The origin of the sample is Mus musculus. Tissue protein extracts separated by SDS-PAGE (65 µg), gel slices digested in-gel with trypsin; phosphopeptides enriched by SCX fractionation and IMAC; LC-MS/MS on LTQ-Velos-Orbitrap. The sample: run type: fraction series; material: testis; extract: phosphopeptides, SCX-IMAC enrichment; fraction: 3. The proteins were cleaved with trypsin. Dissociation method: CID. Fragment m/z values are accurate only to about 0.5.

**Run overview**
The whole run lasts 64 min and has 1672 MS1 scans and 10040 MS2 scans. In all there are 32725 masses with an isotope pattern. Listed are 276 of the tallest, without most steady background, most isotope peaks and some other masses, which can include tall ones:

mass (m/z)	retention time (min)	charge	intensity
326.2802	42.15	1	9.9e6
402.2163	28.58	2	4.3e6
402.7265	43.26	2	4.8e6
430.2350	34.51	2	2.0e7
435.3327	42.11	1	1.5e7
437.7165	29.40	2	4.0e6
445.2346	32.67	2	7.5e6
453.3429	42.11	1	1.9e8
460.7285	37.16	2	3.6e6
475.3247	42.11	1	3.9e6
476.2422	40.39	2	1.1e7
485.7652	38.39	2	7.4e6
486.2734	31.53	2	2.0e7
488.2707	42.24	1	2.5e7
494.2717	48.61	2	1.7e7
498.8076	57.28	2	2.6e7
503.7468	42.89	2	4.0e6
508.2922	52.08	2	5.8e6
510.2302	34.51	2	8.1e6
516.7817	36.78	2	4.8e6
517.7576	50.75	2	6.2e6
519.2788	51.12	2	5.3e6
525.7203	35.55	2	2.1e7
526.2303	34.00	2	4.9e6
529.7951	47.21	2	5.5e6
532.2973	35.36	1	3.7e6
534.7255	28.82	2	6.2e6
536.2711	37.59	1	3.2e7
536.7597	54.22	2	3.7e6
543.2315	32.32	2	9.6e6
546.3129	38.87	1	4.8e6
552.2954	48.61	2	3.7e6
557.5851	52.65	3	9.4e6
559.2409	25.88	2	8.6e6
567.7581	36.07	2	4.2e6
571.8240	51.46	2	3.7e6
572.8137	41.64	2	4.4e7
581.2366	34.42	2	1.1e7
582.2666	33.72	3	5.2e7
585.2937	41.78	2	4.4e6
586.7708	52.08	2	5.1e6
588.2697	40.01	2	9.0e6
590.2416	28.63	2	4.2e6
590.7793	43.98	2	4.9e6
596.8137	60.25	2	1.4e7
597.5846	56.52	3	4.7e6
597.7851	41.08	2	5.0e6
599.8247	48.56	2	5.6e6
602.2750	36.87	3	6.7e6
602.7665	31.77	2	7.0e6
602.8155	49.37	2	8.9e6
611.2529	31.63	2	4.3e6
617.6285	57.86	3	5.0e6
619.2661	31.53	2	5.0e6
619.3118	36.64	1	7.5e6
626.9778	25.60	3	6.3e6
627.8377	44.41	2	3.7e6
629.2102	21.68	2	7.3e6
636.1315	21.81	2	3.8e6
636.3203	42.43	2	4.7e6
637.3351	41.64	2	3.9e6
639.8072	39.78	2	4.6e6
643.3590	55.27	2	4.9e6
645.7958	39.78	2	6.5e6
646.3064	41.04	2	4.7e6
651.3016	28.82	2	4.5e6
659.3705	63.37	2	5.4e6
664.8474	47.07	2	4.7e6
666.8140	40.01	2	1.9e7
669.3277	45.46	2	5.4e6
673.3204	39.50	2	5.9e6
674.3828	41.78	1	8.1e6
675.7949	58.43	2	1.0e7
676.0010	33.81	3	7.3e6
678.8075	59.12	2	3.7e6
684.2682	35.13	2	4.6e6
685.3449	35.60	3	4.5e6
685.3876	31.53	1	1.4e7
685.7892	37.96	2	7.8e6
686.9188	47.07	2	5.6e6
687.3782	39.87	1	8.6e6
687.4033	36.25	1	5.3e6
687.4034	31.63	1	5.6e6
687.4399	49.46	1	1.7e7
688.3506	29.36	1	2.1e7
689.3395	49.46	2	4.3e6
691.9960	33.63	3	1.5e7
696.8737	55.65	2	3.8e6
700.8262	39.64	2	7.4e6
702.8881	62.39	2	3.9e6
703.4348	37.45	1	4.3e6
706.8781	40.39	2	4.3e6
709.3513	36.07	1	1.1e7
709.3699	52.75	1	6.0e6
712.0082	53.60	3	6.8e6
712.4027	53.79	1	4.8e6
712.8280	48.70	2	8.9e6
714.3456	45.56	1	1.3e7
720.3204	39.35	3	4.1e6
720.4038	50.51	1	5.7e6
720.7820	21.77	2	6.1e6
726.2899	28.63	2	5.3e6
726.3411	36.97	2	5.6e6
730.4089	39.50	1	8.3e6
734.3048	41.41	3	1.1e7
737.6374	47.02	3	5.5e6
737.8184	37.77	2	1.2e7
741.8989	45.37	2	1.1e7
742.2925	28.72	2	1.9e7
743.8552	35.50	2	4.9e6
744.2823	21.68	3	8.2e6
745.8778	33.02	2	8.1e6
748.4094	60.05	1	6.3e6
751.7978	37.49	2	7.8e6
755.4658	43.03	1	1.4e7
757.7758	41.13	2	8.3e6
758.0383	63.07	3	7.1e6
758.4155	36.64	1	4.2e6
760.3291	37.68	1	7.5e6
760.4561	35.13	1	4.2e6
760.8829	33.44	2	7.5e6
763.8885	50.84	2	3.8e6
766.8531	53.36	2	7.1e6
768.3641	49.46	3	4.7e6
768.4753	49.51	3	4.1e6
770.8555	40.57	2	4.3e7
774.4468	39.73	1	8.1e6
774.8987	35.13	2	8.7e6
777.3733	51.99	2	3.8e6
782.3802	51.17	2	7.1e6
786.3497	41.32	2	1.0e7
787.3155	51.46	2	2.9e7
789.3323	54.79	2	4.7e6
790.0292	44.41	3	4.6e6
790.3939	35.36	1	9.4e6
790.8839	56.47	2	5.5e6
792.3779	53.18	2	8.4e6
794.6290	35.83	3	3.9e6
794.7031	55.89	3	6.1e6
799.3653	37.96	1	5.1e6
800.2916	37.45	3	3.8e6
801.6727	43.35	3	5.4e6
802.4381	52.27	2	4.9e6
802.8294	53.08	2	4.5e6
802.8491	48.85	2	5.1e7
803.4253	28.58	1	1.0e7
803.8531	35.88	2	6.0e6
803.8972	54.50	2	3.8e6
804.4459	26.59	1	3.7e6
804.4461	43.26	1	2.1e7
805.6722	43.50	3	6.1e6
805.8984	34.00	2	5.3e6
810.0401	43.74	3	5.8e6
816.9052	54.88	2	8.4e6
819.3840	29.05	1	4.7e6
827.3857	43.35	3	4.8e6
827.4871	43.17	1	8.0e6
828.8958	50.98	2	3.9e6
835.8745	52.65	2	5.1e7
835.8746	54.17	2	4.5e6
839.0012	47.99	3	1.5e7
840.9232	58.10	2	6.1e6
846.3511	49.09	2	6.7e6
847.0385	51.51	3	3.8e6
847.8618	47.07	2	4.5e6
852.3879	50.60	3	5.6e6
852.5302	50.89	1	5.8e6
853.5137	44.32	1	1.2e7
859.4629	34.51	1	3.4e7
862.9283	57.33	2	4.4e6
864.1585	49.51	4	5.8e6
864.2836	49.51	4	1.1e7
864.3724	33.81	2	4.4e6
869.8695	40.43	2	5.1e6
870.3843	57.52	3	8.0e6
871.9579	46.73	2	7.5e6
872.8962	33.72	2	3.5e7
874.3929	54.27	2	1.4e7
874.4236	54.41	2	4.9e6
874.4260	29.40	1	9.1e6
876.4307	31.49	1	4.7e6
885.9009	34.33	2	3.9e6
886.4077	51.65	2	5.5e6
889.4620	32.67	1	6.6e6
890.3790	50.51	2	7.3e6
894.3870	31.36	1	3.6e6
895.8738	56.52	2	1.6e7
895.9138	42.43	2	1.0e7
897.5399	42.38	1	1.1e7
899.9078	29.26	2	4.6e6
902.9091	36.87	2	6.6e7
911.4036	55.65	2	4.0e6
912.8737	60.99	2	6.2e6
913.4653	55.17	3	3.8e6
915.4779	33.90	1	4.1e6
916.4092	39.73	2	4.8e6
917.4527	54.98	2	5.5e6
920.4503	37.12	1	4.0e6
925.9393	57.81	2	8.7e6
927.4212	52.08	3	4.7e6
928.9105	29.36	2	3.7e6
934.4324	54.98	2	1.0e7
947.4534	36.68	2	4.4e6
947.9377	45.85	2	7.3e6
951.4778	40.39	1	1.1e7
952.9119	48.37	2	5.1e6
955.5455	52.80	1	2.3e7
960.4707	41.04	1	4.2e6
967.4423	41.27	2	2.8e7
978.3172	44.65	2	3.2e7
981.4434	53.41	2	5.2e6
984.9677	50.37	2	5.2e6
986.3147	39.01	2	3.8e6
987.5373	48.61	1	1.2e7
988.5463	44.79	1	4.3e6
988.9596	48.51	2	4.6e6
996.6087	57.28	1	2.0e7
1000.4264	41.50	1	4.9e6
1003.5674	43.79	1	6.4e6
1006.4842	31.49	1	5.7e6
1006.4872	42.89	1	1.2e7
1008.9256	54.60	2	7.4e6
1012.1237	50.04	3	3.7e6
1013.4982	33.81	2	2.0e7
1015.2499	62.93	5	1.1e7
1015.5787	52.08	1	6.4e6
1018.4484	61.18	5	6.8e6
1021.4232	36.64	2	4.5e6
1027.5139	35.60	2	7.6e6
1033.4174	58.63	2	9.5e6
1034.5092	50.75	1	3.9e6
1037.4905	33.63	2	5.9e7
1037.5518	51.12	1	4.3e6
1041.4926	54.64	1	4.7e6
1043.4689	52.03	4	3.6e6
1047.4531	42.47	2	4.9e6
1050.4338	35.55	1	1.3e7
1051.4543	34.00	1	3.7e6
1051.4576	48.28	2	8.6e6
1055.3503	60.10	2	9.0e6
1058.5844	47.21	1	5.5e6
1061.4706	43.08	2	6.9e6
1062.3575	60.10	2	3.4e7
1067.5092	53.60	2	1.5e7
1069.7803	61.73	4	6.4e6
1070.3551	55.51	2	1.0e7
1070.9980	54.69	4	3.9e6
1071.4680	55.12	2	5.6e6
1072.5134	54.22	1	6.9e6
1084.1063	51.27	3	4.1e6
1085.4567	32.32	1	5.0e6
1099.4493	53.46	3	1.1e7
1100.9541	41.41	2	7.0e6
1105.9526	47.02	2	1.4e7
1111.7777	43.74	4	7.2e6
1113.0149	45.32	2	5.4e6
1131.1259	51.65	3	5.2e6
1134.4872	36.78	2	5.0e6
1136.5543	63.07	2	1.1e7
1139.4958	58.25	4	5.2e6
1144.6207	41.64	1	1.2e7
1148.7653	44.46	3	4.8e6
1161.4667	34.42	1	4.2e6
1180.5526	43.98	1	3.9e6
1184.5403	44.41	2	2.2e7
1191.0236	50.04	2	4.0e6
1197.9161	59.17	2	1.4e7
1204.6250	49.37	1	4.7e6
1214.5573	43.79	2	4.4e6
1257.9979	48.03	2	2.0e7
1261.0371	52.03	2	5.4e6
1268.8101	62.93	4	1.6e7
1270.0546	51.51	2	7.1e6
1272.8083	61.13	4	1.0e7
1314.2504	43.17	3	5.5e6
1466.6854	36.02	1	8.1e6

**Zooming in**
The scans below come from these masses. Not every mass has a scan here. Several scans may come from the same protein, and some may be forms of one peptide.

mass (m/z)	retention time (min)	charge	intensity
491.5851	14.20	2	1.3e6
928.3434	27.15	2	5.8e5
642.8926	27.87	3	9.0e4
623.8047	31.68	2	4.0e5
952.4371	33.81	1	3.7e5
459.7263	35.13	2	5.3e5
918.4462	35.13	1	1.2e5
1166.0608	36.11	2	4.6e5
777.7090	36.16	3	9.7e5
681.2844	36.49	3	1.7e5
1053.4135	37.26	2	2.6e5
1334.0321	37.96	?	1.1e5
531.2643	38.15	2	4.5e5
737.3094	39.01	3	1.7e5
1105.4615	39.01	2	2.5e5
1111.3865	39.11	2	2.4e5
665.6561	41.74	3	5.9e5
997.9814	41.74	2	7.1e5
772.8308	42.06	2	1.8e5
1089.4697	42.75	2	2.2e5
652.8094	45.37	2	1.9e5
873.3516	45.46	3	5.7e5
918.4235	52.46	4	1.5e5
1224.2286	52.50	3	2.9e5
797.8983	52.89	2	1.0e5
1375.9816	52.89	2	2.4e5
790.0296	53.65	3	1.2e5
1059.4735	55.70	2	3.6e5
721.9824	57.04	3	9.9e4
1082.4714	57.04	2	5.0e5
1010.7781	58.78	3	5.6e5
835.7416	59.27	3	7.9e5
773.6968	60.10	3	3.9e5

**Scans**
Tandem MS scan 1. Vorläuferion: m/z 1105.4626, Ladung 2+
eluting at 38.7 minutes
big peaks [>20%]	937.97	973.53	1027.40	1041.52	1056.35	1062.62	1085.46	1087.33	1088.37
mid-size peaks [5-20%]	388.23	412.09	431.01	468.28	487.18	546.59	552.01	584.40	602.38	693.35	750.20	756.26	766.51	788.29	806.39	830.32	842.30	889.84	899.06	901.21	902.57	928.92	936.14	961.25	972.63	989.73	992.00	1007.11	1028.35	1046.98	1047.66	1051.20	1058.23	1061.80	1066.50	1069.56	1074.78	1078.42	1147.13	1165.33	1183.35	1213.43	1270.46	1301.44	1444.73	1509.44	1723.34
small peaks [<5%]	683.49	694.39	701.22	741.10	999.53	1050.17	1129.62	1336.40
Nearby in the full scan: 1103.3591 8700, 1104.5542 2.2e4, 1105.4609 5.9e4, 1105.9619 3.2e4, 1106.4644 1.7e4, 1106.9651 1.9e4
Proposed peptides:
  S(+79.97)PAAGSSQSSGWPNDVDAGSPR, 90%
  SPAAGS(+79.97)SQSSGWPNDVDAGSPR, 5%
The site of the modification is ambiguous.
Assignments under the best match: 487.18 is y5; 602.38 is y6; 701.22 is y7; 830.32 is y16^2+; 842.30 is b10-H3PO4; 902.57 is y18^2+; 937.97 is y19^2+; 973.53 is y20^2+; 1027.40 is y10; 1028.35 is y10 13C; 1056.35 is precursor-H3PO4^2+; 1085.46 is b12-H3PO4; 1165.33 is b12-H2O; 1183.35 is b12; 1213.43 is y11; 1270.46 is y12; 1444.73 is y14; 1509.44 is b15; 1723.34 is b17

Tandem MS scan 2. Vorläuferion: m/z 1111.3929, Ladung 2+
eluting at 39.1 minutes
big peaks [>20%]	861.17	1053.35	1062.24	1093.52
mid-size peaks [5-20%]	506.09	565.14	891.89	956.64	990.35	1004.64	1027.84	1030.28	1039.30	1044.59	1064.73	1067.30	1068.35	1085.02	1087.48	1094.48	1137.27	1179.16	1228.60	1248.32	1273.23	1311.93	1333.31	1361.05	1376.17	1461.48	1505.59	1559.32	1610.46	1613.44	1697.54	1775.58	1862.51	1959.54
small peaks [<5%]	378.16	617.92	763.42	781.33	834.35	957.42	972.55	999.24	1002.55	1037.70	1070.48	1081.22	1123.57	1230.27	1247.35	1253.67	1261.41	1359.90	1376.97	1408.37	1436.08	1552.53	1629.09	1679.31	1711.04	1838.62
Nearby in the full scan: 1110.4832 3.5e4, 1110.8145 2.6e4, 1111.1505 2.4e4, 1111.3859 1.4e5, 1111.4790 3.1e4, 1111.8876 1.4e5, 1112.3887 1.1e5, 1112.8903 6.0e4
Proposed peptides:
  M(+15.99)DDFSSEEQFES(+79.97)ESESKD, 50%
  M(+15.99)DDFSSEEQFESES(+79.97)ESKD, 30%
  M(+15.99)DDFSSEEQFESESES(+79.97)KD, 20%
The site of the modification is ambiguous.
Assignments under the best match: 565.14 is y5; 861.17 is y7; 990.35 is y8; 1037.70 is y17^2+; 1039.30 is y9-H3PO4; 1062.24 is precursor-H3PO4^2+; 1067.30 is b9-H2O; 1068.35 is b9-H2O 13C; 1137.27 is y9; 1247.35 is y10-H2O; 1248.32 is y10-NH3; 1333.31 is a11; 1559.32 is b13-H3PO4; 1610.46 is y13; 1697.54 is y14; 1775.58 is b15-H3PO4; 1862.51 is b16-H3PO4; 1959.54 is y16

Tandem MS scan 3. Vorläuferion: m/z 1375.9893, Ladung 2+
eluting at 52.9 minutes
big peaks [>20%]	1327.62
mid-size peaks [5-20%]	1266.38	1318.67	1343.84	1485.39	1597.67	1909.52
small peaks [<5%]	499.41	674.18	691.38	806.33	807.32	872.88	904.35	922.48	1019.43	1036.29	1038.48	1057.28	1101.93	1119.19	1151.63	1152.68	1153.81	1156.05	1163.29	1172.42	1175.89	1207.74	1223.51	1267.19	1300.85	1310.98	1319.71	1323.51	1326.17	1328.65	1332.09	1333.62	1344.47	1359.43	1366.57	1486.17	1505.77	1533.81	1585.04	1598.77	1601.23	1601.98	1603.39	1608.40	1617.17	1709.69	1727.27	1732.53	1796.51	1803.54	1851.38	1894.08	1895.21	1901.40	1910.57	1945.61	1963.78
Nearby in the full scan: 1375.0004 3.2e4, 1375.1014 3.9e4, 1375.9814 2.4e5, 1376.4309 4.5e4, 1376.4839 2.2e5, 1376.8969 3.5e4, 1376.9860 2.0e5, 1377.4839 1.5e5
Proposed peptides:
  YFGFDDLS(+79.97)ESEDDDDDDC(+57.02)QVER, 70%
  YFGFDDLSES(+79.97)EDDDDDDC(+57.02)QVER, 20%
The site of the modification is ambiguous.
Assignments under the best match: 1119.19 is y18^2+; 1151.63 is y9; 1223.51 is b10-H2O; 1266.38 is y10; 1267.19 is y10 13C; 1485.39 is b12; 1597.67 is y13; 1598.77 is y13 13C; 1732.53 is b15-H3PO4; 1945.61 is b16

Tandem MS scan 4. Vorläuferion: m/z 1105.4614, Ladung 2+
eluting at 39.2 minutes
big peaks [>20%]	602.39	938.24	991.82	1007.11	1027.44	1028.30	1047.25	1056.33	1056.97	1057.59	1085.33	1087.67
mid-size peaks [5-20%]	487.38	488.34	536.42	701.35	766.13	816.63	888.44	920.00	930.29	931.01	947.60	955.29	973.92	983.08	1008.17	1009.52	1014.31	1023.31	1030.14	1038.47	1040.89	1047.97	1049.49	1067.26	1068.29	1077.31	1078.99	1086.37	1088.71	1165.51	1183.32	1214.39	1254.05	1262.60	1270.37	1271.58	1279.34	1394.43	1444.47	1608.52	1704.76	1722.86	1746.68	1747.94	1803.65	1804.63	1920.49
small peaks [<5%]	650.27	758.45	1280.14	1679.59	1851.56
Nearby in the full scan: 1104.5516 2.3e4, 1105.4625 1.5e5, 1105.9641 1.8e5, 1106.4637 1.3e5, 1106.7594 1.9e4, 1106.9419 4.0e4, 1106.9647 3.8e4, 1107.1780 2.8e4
The same precursor as scan 1. The peaks in common include scan 1's y5, y6, y7, y10, y12, y14, y19^2+ and y20^2+.
Proposed peptides:
  S(+79.97)PAAGSSQSSGWPNDVDAGSPR, 95%
Assignments: 487.38 is y5; 602.39 is y6; 701.35 is y7; 766.13 is b8; 930.29 is y9; 938.24 is y19^2+; 973.92 is y20^2+; 1009.52 is y10-H2O; 1027.44 is y10; 1028.30 is y10 13C; 1056.33 is precursor-H3PO4^2+; 1085.33 is b12-H3PO4; 1086.37 is b12-H3PO4 13C; 1165.51 is b12-H2O; 1183.32 is b12; 1262.60 is b13-H2O; 1270.37 is y12; 1394.43 is b14; 1444.47 is y14; 1608.52 is b16; 1746.68 is y17; 1803.65 is y18; 1851.56 is b19

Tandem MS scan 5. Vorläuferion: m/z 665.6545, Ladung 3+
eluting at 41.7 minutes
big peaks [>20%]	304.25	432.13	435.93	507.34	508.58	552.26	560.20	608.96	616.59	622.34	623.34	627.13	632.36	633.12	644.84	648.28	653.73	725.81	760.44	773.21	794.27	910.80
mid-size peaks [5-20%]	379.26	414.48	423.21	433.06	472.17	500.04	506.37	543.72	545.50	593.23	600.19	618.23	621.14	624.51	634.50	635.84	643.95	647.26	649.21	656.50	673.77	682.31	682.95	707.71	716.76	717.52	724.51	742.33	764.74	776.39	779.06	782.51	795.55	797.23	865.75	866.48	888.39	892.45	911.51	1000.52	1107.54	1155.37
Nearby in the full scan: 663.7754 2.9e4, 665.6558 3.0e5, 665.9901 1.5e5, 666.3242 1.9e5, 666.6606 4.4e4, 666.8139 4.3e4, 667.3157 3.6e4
Proposed peptides:
  S(+79.97)PGTATLALSQQQSLQER, 90%
  SPGT(+79.97)ATLALSQQQSLQER, 5%
The site of the modification is ambiguous.
Assignments under the best match: 304.25 is y2; 423.21 is b4; 432.13 is y3; 433.06 is y3 13C; 545.50 is y4 or b11-H2O^2+; 552.26 is y9^2+; 608.96 is y10^2+; 618.23 is b12^2+; 632.36 is y5; 682.31 is b13^2+; 725.81 is b14^2+; 742.33 is y6-H2O or y13-H2O^2+; 760.44 is y6; 782.51 is b15^2+; 865.75 is y16^2+; 888.39 is y7; 892.45 is b9; 910.80 is b17^2+; 1107.54 is b11

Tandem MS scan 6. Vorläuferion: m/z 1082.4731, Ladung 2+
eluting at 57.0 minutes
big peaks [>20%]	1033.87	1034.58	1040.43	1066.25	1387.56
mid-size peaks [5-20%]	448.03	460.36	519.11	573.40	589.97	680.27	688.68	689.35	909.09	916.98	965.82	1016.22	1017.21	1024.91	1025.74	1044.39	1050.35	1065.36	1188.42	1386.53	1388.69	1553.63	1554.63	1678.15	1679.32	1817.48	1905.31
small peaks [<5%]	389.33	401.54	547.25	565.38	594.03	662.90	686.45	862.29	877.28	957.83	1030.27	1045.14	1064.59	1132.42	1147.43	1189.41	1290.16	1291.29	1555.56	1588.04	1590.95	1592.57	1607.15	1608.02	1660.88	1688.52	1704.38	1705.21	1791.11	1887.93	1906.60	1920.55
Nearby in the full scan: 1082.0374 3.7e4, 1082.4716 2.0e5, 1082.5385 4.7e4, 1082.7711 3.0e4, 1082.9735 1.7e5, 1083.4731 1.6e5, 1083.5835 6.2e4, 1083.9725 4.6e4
Proposed peptides:
  SFNMMS(+79.97)PTGDNSELLAEIK, 95%
Assignments: 389.33 is y3; 460.36 is y4; 573.40 is y5; 594.03 is b5-NH3; 680.27 is b6-H3PO4; 686.45 is y6; 1016.22 is b9-NH3; 1033.87 is precursor-H3PO4^2+; 1050.35 is b10-H3PO4; 1188.42 is y11; 1189.41 is y11 13C; 1386.53 is y13; 1553.63 is y14; 1554.63 is y14 13C

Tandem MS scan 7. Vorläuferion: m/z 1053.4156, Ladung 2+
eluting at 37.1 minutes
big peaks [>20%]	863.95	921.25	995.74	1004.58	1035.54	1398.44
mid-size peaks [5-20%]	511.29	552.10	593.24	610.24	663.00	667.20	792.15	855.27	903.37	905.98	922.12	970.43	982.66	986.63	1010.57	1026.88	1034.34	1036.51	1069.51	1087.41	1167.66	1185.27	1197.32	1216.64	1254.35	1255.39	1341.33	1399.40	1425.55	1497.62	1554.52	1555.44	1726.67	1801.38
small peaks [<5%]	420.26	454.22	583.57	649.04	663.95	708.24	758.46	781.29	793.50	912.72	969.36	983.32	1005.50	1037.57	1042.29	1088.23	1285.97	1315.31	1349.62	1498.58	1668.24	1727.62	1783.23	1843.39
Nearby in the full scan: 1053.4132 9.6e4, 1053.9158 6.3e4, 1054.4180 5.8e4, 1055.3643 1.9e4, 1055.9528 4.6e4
Proposed peptides:
  S(+79.97)PDGDGVGSGYIEENEDASK, 99%
Assignments: 552.10 is b5; 610.24 is b7-H3PO4; 663.00 is y6; 663.95 is y6 13C; 667.20 is b8-H3PO4; 792.15 is y7; 863.95 is y17^2+; 921.25 is y8; 922.12 is y8 13C; 1004.58 is precursor-H3PO4^2+; 1034.34 is y9; 1087.41 is b12-H3PO4; 1088.23 is b12-H3PO4 13C; 1185.27 is b12; 1197.32 is y10; 1254.35 is y11; 1255.39 is y11 13C; 1341.33 is y12; 1398.44 is y13; 1399.40 is y13 13C; 1497.62 is y14; 1498.58 is y14 13C; 1554.52 is y15; 1555.44 is y15 13C; 1726.67 is y17; 1727.62 is y17 13C; 1801.38 is b17

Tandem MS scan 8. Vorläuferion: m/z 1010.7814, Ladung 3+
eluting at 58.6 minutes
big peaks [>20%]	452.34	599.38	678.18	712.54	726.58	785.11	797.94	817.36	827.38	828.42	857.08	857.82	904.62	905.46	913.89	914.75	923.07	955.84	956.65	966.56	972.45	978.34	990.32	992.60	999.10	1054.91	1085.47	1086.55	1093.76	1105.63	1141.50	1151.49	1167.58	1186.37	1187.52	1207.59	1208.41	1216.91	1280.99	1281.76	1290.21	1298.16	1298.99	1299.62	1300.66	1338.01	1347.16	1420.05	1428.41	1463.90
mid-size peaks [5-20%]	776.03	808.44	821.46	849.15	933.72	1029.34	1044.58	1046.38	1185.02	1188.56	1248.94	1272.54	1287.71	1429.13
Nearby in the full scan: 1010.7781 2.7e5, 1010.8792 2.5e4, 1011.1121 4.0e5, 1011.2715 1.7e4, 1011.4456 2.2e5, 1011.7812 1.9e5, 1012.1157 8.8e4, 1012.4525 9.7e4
Proposed peptides:
  GIST(+79.97)PERTPS(+79.97)PVDAYLTEEDLFNYR, 35%
  GIST(+79.97)PERT(+79.97)PSPVDAYLTEEDLFNYR, 20%
  GIS(+79.97)TPERTPS(+79.97)PVDAYLTEEDLFNYR, 15%
  GIS(+79.97)TPERT(+79.97)PSPVDAYLTEEDLFNYR, 5%
The site of the modification is ambiguous.
Assignments under the best match: 452.34 is y3; 599.38 is y4; 712.54 is y5; 776.03 is b14-H2O^2+; 785.11 is b14^2+; 817.36 is b15-H3PO4^2+; 821.46 is b7; 827.38 is y6; 923.07 is y15^2+ or b16^2+; 978.34 is precursor-H3PO4^3+; 1054.91 is y17^2+; 1085.47 is y8; 1086.55 is y8 13C; 1105.63 is y18^2+; 1167.58 is b21-H3PO4^2+; 1186.37 is b10 or y9; 1216.91 is b21^2+; 1287.71 is y21-H2O^2+; 1290.21 is b22^2+; 1298.16 is b23-H3PO4^2+; 1299.62 is y10; 1300.66 is y10 13C; 1347.16 is b23^2+; 1428.41 is b24^2+

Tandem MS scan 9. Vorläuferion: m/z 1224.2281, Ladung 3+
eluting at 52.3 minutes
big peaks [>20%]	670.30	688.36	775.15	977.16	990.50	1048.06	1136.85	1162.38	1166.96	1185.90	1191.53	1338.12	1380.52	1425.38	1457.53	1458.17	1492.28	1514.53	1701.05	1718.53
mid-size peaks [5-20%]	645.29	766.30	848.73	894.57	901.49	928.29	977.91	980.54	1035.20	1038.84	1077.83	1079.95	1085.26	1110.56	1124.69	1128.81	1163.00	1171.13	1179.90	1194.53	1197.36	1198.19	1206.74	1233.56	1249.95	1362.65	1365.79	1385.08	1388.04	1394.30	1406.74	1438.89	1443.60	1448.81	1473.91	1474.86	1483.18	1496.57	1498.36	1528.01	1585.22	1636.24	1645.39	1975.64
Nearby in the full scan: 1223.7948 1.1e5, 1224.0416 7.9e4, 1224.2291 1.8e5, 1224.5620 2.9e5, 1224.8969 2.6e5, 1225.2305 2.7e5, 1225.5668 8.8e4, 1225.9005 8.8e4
Proposed peptides:
  S(+79.97)LS(+79.97)PVLPAAHGSAPASDPC(+57.02)FPAPSPAPAATPPEAFK, 90%
Assignments: 688.36 is y6; 928.29 is y18^2+; 977.16 is y19^2+; 1077.83 is y21^2+; 1110.56 is b21^2+; 1136.85 is b22-H2O^2+; 1162.38 is y23^2+ or a11; 1191.53 is precursor-H3PO4^3+; 1194.53 is b23^2+; 1197.36 is y24^2+; 1338.12 is y27^2+; 1362.65 is y14-H2O; 1380.52 is y14; 1457.53 is y30^2+; 1483.18 is b30-H2O^2+; 1492.28 is b30^2+; 1514.53 is y31^2+; 1718.53 is b17; 1975.64 is b19

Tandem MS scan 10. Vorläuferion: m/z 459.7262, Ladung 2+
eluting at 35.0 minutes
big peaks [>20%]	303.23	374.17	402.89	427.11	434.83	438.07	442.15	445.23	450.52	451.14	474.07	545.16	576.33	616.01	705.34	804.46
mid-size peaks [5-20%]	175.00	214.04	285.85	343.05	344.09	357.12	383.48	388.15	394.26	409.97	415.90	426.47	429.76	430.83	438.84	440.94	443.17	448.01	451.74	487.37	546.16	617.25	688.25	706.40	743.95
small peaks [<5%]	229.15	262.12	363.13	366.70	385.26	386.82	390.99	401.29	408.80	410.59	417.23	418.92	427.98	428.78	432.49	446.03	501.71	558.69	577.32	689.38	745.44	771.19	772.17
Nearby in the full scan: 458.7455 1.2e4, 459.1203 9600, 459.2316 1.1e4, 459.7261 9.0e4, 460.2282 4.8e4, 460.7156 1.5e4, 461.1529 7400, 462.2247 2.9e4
Proposed peptides:
  (+43.01)-AVEMAAQR, 90%
Assignments: 175.00 is y1; 214.04 is b2; 303.23 is y2; 343.05 is b3; 357.12 is y3-NH3; 374.17 is y3; 402.89 is y7^2+; 445.23 is y4; 446.03 is y4 13C; 450.52 is precursor-H2O^2+; 474.07 is b4; 545.16 is b5; 546.16 is b5 13C; 576.33 is y5; 577.32 is y5 13C; 616.01 is b6; 688.25 is y6-NH3; 689.38 is y6-NH3 13C; 705.34 is y6; 706.40 is y6 13C; 804.46 is y7

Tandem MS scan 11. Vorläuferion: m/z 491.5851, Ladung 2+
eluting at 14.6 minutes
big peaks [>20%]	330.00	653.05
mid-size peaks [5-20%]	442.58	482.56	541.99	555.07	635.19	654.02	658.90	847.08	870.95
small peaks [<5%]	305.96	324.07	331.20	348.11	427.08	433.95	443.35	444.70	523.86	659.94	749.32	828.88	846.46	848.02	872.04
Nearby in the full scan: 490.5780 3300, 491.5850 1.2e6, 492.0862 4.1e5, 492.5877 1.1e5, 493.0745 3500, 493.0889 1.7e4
Proposed peptides: unidentified

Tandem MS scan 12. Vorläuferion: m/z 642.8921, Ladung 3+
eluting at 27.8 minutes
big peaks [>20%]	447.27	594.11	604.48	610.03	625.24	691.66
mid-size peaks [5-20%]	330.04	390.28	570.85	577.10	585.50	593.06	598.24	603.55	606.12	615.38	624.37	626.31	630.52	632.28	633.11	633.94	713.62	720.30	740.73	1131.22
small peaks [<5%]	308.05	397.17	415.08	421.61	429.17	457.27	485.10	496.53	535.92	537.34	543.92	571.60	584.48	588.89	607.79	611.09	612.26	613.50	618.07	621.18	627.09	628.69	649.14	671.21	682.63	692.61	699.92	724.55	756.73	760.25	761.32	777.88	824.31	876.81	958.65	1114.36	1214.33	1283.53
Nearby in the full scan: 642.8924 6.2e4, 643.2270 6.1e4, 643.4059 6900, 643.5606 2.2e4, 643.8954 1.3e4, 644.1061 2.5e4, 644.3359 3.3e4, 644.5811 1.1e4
Proposed peptides:
  LADDEGDS(+79.97)DSES(+79.97)VGQSR, 75%
  LADDEGDSDS(+79.97)ES(+79.97)VGQSR, 15%
The site of the modification is ambiguous.
Assignments under the best match: 390.28 is y3; 447.27 is y4; 607.79 is b11^2+; 610.03 is precursor-H3PO4^3+; 615.38 is y6-H3PO4; 691.66 is b12^2+ or b13-H3PO4^2+; 720.30 is b14-H3PO4^2+; 740.73 is b13^2+; 876.81 is b16^2+; 1214.33 is b11; 1283.53 is b12-H3PO4

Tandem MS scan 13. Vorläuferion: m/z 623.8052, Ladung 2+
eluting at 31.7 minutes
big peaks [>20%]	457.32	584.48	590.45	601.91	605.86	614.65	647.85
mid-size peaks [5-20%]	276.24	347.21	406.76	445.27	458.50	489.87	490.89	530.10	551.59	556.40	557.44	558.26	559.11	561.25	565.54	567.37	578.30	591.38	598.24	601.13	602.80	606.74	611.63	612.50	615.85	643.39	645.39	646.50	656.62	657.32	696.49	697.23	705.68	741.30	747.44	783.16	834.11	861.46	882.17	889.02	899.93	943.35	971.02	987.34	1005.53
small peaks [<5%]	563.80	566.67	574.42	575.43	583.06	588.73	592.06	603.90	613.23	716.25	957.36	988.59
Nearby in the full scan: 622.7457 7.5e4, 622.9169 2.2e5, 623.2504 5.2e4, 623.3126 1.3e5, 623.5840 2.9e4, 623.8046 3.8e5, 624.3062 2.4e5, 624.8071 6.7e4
Proposed peptides:
  (+42.01)-AGAGSNGETLATR, 99%
Assignments: 276.24 is y2; 347.21 is y3; 561.25 is y5; 614.65 is precursor-H2O^2+; 747.44 is y7; 861.46 is y8; 1005.53 is y10

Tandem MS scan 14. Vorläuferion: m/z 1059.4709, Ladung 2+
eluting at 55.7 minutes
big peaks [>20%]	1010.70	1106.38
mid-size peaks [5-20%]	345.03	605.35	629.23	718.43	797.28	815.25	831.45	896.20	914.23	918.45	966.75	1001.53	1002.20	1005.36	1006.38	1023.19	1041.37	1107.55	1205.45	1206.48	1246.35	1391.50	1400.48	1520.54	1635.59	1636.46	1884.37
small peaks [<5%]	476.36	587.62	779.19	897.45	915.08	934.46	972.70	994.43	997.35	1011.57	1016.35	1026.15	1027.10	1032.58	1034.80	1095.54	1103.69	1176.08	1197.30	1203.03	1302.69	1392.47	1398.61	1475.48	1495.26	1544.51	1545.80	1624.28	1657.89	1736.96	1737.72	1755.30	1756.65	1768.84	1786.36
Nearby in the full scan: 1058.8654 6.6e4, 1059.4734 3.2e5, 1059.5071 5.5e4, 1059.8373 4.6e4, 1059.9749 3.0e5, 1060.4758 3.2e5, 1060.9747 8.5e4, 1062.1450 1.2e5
Proposed peptides:
  SVS(+79.97)EDEGEVTSSIIEIESK, 65%
  S(+79.97)VSEDEGEVTSSIIEIESK, 35%
The site of the modification is ambiguous.
Assignments under the best match: 345.03 is y3-H2O; 629.23 is b6-H3PO4; 815.25 is b8-H3PO4; 914.23 is b9-H3PO4; 915.08 is b9-H3PO4 13C; 918.45 is y8; 966.75 is y18-H3PO4^2+ or y17^2+; 1005.36 is y9; 1006.38 is y9 13C; 1010.70 is precursor-H3PO4^2+; 1106.38 is y10; 1107.55 is y10 13C; 1205.45 is y11; 1206.48 is y11 13C; 1391.50 is y13; 1392.47 is y13 13C; 1400.48 is b13; 1520.54 is y14; 1544.51 is b15-H3PO4; 1635.59 is y15; 1636.46 is y15 13C

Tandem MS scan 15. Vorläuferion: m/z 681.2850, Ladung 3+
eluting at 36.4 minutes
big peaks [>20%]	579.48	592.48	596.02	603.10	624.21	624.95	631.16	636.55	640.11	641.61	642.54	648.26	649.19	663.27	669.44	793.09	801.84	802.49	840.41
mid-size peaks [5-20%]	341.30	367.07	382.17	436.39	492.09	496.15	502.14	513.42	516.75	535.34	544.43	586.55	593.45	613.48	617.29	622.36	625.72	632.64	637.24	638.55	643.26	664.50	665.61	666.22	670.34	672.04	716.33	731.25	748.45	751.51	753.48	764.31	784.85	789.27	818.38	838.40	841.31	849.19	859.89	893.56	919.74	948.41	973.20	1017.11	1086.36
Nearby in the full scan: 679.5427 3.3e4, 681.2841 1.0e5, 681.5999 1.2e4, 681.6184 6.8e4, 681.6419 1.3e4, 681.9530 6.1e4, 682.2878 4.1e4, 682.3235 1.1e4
Proposed peptides:
  GS(+79.97)SQPNLSTSYSEQEYGK, 55%
  GSS(+79.97)QPNLSTSYSEQEYGK, 40%
The site of the modification is ambiguous.
Assignments under the best match: 367.07 is y3; 496.15 is y4; 624.21 is y5; 640.11 is y11^2+; 648.26 is precursor-H3PO4^3+; 666.22 is b7-H3PO4; 753.48 is y6 or y13^2+; 764.31 is b7; 793.09 is y14-H2O^2+; 801.84 is y14^2+; 838.40 is b15^2+; 840.41 is y7; 841.31 is y7 13C; 948.41 is b17^2+

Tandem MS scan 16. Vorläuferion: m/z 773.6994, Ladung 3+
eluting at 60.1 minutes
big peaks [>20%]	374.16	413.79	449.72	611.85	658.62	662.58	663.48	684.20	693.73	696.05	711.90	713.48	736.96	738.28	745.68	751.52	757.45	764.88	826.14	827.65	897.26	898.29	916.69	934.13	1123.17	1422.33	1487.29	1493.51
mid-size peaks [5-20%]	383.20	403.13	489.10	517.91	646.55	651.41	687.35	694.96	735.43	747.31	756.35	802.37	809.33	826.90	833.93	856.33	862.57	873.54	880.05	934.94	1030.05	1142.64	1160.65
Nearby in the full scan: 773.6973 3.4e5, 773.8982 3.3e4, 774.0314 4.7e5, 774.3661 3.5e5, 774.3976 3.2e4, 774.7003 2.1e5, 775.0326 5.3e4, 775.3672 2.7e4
Proposed peptides:
  TWTFC(+57.02)GT(+79.97)PEYVAPEIILNK, 55%
  TWT(+79.97)FC(+57.02)GTPEYVAPEIILNK, 15%
  T(+79.97)WTFC(+57.02)GTPEYVAPEIILNK, 15%
The site of the modification is ambiguous.
Assignments under the best match: 374.16 is y3; 413.79 is y7^2+; 662.58 is b10^2+ or b11-H3PO4^2+; 684.20 is y12-H2O^2+; 693.73 is y12^2+; 696.05 is b5; 711.90 is b11^2+; 738.28 is b12-H2O^2+; 747.31 is b12^2+; 809.33 is y7-NH3; 826.14 is y7; 897.26 is y8; 898.29 is y8 13C; 916.69 is b15^2+; 934.13 is b7; 934.94 is b7 13C; 1030.05 is b17^2+; 1422.33 is b11; 1493.51 is b12

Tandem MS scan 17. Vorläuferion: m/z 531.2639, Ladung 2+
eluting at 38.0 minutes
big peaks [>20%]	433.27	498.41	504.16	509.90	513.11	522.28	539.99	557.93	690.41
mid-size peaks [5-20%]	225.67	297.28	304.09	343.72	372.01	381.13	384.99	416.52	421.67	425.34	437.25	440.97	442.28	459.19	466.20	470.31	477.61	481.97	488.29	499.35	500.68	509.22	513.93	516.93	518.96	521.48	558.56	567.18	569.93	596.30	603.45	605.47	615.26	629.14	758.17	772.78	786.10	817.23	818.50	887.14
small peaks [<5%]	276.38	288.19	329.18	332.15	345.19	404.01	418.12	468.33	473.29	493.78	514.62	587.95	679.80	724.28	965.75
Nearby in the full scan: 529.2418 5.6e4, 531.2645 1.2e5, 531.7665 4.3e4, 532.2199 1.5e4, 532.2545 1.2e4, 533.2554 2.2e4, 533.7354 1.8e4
Proposed peptides: unknown

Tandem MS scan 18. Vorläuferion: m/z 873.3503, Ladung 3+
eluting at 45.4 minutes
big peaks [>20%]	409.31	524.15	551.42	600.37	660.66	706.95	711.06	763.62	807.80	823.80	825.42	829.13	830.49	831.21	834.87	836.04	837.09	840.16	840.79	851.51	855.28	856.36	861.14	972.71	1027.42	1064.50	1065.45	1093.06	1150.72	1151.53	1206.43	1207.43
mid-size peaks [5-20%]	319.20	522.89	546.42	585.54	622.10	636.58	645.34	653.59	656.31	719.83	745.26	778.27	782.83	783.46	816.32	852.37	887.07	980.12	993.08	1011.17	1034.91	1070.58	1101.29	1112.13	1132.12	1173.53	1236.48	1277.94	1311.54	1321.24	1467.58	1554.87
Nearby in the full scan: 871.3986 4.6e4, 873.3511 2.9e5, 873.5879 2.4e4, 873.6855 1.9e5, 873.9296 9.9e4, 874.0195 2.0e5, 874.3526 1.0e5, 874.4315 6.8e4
Proposed peptides:
  SLS(+79.97)KSDS(+79.97)DLLTC(+57.02)SPTEDATMGSR, 25%
  SLSKS(+79.97)DS(+79.97)DLLTC(+57.02)SPTEDATMGSR, 25%
  SLS(+79.97)KS(+79.97)DSDLLTC(+57.02)SPTEDATMGSR, 15%
  S(+79.97)LSKSDS(+79.97)DLLTC(+57.02)SPTEDATMGSR, 15%
The site of the modification is ambiguous.
Assignments under the best match: 319.20 is y3; 551.42 is y5; 600.37 is b6-H3PO4; 622.10 is y6; 645.34 is b11-H2O^2+; 656.31 is y12^2+; 706.95 is y13^2+; 763.62 is y14^2+; 778.27 is b13^2+; 840.79 is precursor-H3PO4^3+; 1064.50 is y10; 1065.45 is y10 13C; 1150.72 is b20^2+; 1173.53 is b22-H3PO4^2+; 1206.43 is b10; 1207.43 is b10 13C; 1311.54 is y12; 1467.58 is b12

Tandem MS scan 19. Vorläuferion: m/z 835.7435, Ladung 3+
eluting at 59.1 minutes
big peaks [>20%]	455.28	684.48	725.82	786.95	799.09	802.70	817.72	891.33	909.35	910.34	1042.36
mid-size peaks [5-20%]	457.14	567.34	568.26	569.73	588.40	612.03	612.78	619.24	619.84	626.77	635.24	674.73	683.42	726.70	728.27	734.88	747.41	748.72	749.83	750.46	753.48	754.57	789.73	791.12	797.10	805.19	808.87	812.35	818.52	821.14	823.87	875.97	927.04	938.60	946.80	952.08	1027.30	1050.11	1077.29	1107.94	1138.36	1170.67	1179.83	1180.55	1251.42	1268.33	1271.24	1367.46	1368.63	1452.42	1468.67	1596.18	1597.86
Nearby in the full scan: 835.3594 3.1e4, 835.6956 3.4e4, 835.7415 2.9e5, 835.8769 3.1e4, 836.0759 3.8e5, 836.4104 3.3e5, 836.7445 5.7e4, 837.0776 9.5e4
Proposed peptides:
  LLDFGS(+79.97)LSNLQVTQPTVGM(+15.99)NFK, 65%
  LLDFGSLS(+79.97)NLQVTQPTVGM(+15.99)NFK, 20%
The site of the modification is ambiguous.
Assignments under the best match: 455.28 is y8^2+; 457.14 is b8^2+; 569.73 is y10^2+; 612.03 is y5; 619.24 is y11^2+; 635.24 is b12-H3PO4^2+ or b11^2+; 683.42 is y12^2+; 684.48 is b12^2+; 725.82 is b13-H2O^2+; 728.27 is b7-H3PO4; 734.88 is b13^2+; 749.83 is b14-H3PO4^2+; 789.73 is b14-H2O^2+; 797.10 is y14^2+; 799.09 is b14^2+; 802.70 is precursor-H3PO4^3+; 812.35 is y7; 891.33 is y8-H2O; 909.35 is y8; 910.34 is y8 13C; 927.04 is b18-H3PO4^2+; 1027.30 is b9; 1042.36 is b10-H3PO4; 1138.36 is y10; 1179.83 is b21^2+; 1251.42 is b11-NH3; 1268.33 is b11; 1367.46 is b12; 1368.63 is b12 13C; 1468.67 is b13

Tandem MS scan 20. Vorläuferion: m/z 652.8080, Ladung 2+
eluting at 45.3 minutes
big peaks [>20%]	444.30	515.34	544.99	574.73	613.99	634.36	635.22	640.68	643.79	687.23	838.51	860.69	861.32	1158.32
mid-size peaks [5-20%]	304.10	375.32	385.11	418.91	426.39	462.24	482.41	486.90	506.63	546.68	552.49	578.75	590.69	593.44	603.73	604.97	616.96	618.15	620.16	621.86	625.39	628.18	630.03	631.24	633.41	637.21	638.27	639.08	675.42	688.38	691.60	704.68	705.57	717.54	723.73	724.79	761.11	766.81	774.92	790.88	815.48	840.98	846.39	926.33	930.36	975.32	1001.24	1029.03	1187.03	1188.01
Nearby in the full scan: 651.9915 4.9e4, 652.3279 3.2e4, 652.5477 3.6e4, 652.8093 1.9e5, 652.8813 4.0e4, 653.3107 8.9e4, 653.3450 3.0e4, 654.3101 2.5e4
Proposed peptides:
  (+43.01)-LFADQGDAPAEK, 90%
Assignments: 304.10 is b2; 375.32 is b3; 444.30 is y4; 462.24 is a4; 515.34 is y5; 574.73 is y11^2+; 618.15 is b5; 630.03 is y6; 643.79 is precursor-H2O^2+; 675.42 is b6; 687.23 is y7; 688.38 is y7 13C; 815.48 is y8; 861.32 is b8; 930.36 is y9; 1001.24 is y10; 1158.32 is b11

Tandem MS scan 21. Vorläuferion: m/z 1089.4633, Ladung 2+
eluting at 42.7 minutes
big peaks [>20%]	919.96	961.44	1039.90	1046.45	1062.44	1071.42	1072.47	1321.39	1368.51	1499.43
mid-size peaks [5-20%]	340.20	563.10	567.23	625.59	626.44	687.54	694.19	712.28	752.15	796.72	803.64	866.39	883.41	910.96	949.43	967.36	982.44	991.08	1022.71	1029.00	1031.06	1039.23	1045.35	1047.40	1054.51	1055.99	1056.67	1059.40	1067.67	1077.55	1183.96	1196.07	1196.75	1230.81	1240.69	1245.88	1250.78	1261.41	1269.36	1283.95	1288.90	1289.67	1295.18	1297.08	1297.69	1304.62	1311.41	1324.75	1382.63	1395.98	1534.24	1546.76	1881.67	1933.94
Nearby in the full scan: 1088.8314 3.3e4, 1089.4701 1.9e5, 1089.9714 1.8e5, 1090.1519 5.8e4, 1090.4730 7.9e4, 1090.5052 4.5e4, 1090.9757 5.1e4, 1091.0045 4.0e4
Proposed peptides:
  AST(+79.97)PEIMATTPDGTVSYDNK, 80%
  AS(+79.97)TPEIMATTPDGTVSYDNK, 10%
The site of the modification is ambiguous.
Assignments under the best match: 340.20 is b3; 626.44 is y5; 712.28 is b7-H3PO4; 866.39 is y8-NH3; 883.41 is y8; 910.96 is y17-H2O^2+; 919.96 is y17^2+; 961.44 is y18-H3PO4^2+; 982.44 is b9; 1077.55 is y10-H2O; 1196.75 is y11; 1297.69 is y12; 1368.51 is y13; 1499.43 is y14; 1933.94 is b19-H3PO4

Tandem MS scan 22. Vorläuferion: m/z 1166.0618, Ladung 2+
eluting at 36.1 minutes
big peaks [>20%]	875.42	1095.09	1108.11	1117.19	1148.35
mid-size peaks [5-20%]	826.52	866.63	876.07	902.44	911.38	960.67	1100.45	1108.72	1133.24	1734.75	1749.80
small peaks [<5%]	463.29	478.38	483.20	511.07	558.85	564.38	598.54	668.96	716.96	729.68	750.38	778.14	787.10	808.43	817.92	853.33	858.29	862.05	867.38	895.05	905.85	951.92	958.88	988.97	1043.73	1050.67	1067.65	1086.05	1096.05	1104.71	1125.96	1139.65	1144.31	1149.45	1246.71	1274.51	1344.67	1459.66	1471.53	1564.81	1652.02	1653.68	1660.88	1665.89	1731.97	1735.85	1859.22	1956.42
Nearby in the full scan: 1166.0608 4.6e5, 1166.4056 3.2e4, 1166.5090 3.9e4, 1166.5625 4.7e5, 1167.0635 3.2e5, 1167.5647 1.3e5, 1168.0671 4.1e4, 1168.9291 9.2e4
Proposed peptides:
  (-17.03)-QGQDVAPPPNPVPQRTS(+79.97)PTGPK, 85%
  (-17.03)-QGQDVAPPPNPVPQRTSPT(+79.97)GPK, 10%
The site of the modification is ambiguous.
Assignments under the best match: 483.20 is a5; 511.07 is b5; 564.38 is b6-H2O; 750.38 is y7-NH3; 826.52 is y16-H3PO4^2+; 862.05 is y17-H3PO4^2+; 866.63 is y16-H2O^2+; 875.42 is y16^2+; 911.38 is y17^2+ or y18-H3PO4^2+; 960.67 is y18^2+; 1050.67 is y10-H3PO4; 1117.19 is precursor-H3PO4^2+; 1148.35 is y10; 1246.71 is y12-H3PO4; 1344.67 is y12; 1564.81 is b15; 1652.02 is y16-H3PO4; 1665.89 is b16; 1731.97 is y16-H2O; 1734.75 is b17-H3PO4; 1735.85 is b17-H3PO4 13C; 1749.80 is y16

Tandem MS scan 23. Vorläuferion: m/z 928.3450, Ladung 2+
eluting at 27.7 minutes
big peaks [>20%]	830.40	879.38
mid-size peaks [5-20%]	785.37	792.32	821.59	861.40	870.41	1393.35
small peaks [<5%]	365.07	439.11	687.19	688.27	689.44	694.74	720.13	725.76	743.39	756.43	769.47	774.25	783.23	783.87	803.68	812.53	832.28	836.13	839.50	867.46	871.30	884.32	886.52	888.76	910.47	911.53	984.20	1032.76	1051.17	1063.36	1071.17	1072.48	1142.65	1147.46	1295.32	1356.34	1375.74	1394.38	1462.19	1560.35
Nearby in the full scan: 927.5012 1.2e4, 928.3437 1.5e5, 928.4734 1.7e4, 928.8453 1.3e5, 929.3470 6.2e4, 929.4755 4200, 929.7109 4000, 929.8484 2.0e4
Proposed peptides:
  S(+79.97)KS(+79.97)PPKSPEEEGAVSS(+79.97), 65%
  S(+79.97)KS(+79.97)PPKSPEEEGAVS(+79.97)S, 20%
The site of the modification is ambiguous.
Assignments under the best match: 365.07 is b3-H3PO4; 687.19 is b6-H3PO4; 743.39 is b14-H3PO4^2+; 774.25 is b7-H3PO4; 783.23 is b14-H2O^2+; 785.37 is b6; 792.32 is b14^2+; 871.30 is b8-H3PO4; 879.38 is precursor-H3PO4^2+; 1071.17 is y10; 1295.32 is y13-H3PO4; 1356.34 is b11; 1393.35 is y13; 1394.38 is y13 13C

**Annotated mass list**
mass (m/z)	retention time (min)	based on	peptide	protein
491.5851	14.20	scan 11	not assigned	-
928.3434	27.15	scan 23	S(+79.97)KS(+79.97)PPKSPEEEGAVSS(+79.97) (site uncertain)	Srsf2
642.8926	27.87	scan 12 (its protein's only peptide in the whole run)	LADDEGDS(+79.97)DSES(+79.97)VGQSR (site uncertain)	Baz1b (rests on one peptide)
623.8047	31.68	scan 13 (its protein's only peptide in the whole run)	(+42.01)-AGAGSNGETLATR	RIKEN cDNA 1700019A02 gene (Q9DA74) (rests on one peptide)
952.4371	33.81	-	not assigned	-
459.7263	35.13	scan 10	(+43.01)-AVEMAAQR	Pgp
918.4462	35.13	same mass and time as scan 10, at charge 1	(+43.01)-AVEMAAQR	Pgp
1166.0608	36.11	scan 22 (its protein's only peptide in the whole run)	(-17.03)-QGQDVAPPPNPVPQRTS(+79.97)PTGPK (site uncertain)	Mapre3 (rests on one peptide)
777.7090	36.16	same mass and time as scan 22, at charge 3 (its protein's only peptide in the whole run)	(-17.03)-QGQDVAPPPNPVPQRTS(+79.97)PTGPK (site uncertain)	Mapre3 (rests on one peptide)
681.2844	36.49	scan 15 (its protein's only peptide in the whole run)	GS(+79.97)SQPNLSTSYSEQEYGK (site uncertain)	Epn2 (rests on one peptide)
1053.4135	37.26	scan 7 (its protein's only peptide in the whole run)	S(+79.97)PDGDGVGSGYIEENEDASK	Fbxo9 (rests on one peptide)
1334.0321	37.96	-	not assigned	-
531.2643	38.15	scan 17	not assigned	-
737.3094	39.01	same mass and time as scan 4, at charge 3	S(+79.97)PAAGSSQSSGWPNDVDAGSPR	Nfix (or a close relative)
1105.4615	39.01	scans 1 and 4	S(+79.97)PAAGSSQSSGWPNDVDAGSPR	Nfix (or a close relative)
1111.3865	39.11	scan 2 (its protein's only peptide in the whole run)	M(+15.99)DDFSSEEQFES(+79.97)ESESKD (site uncertain)	Adam2 (rests on one peptide)
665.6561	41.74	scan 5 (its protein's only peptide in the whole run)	S(+79.97)PGTATLALSQQQSLQER (site uncertain)	Cactin (rests on one peptide)
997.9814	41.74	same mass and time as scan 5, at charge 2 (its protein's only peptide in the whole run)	S(+79.97)PGTATLALSQQQSLQER (site uncertain)	Cactin (rests on one peptide)
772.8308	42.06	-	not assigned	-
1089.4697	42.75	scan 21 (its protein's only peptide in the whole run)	AST(+79.97)PEIMATTPDGTVSYDNK (site uncertain)	Fry (rests on one peptide)
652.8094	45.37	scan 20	(+43.01)-LFADQGDAPAEK	Scml2
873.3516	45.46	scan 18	SLS(+79.97)KSDS(+79.97)DLLTC(+57.02)SPTEDATMGSR (only a guess)	Anks1a, if the peptide is right
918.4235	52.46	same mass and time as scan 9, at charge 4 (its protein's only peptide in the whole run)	S(+79.97)LS(+79.97)PVLPAAHGSAPASDPC(+57.02)FPAPSPAPAATPPEAFK	Arhgef18 (rests on one peptide)
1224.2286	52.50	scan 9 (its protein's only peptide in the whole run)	S(+79.97)LS(+79.97)PVLPAAHGSAPASDPC(+57.02)FPAPSPAPAATPPEAFK	Arhgef18 (rests on one peptide)
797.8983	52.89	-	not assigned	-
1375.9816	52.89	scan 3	YFGFDDLS(+79.97)ESEDDDDDDC(+57.02)QVER (site uncertain)	Wapl
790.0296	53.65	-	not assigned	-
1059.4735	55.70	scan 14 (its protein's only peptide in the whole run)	SVS(+79.97)EDEGEVTSSIIEIESK (site uncertain)	Cep295 (rests on one peptide)
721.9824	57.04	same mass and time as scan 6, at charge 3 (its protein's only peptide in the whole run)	SFNMMS(+79.97)PTGDNSELLAEIK	Espn (rests on one peptide)
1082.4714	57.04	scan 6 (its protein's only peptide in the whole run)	SFNMMS(+79.97)PTGDNSELLAEIK	Espn (rests on one peptide)
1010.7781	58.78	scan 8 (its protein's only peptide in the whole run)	GIST(+79.97)PERTPS(+79.97)PVDAYLTEEDLFNYR (only a guess)	Mycbpap, if the peptide is right (rests on one peptide)
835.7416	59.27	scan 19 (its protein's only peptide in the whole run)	LLDFGS(+79.97)LSNLQVTQPTVGM(+15.99)NFK (site uncertain)	Rps17 (rests on one peptide)
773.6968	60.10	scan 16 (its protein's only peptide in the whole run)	TWTFC(+57.02)GT(+79.97)PEYVAPEIILNK (site uncertain)	Prkg1 (rests on one peptide)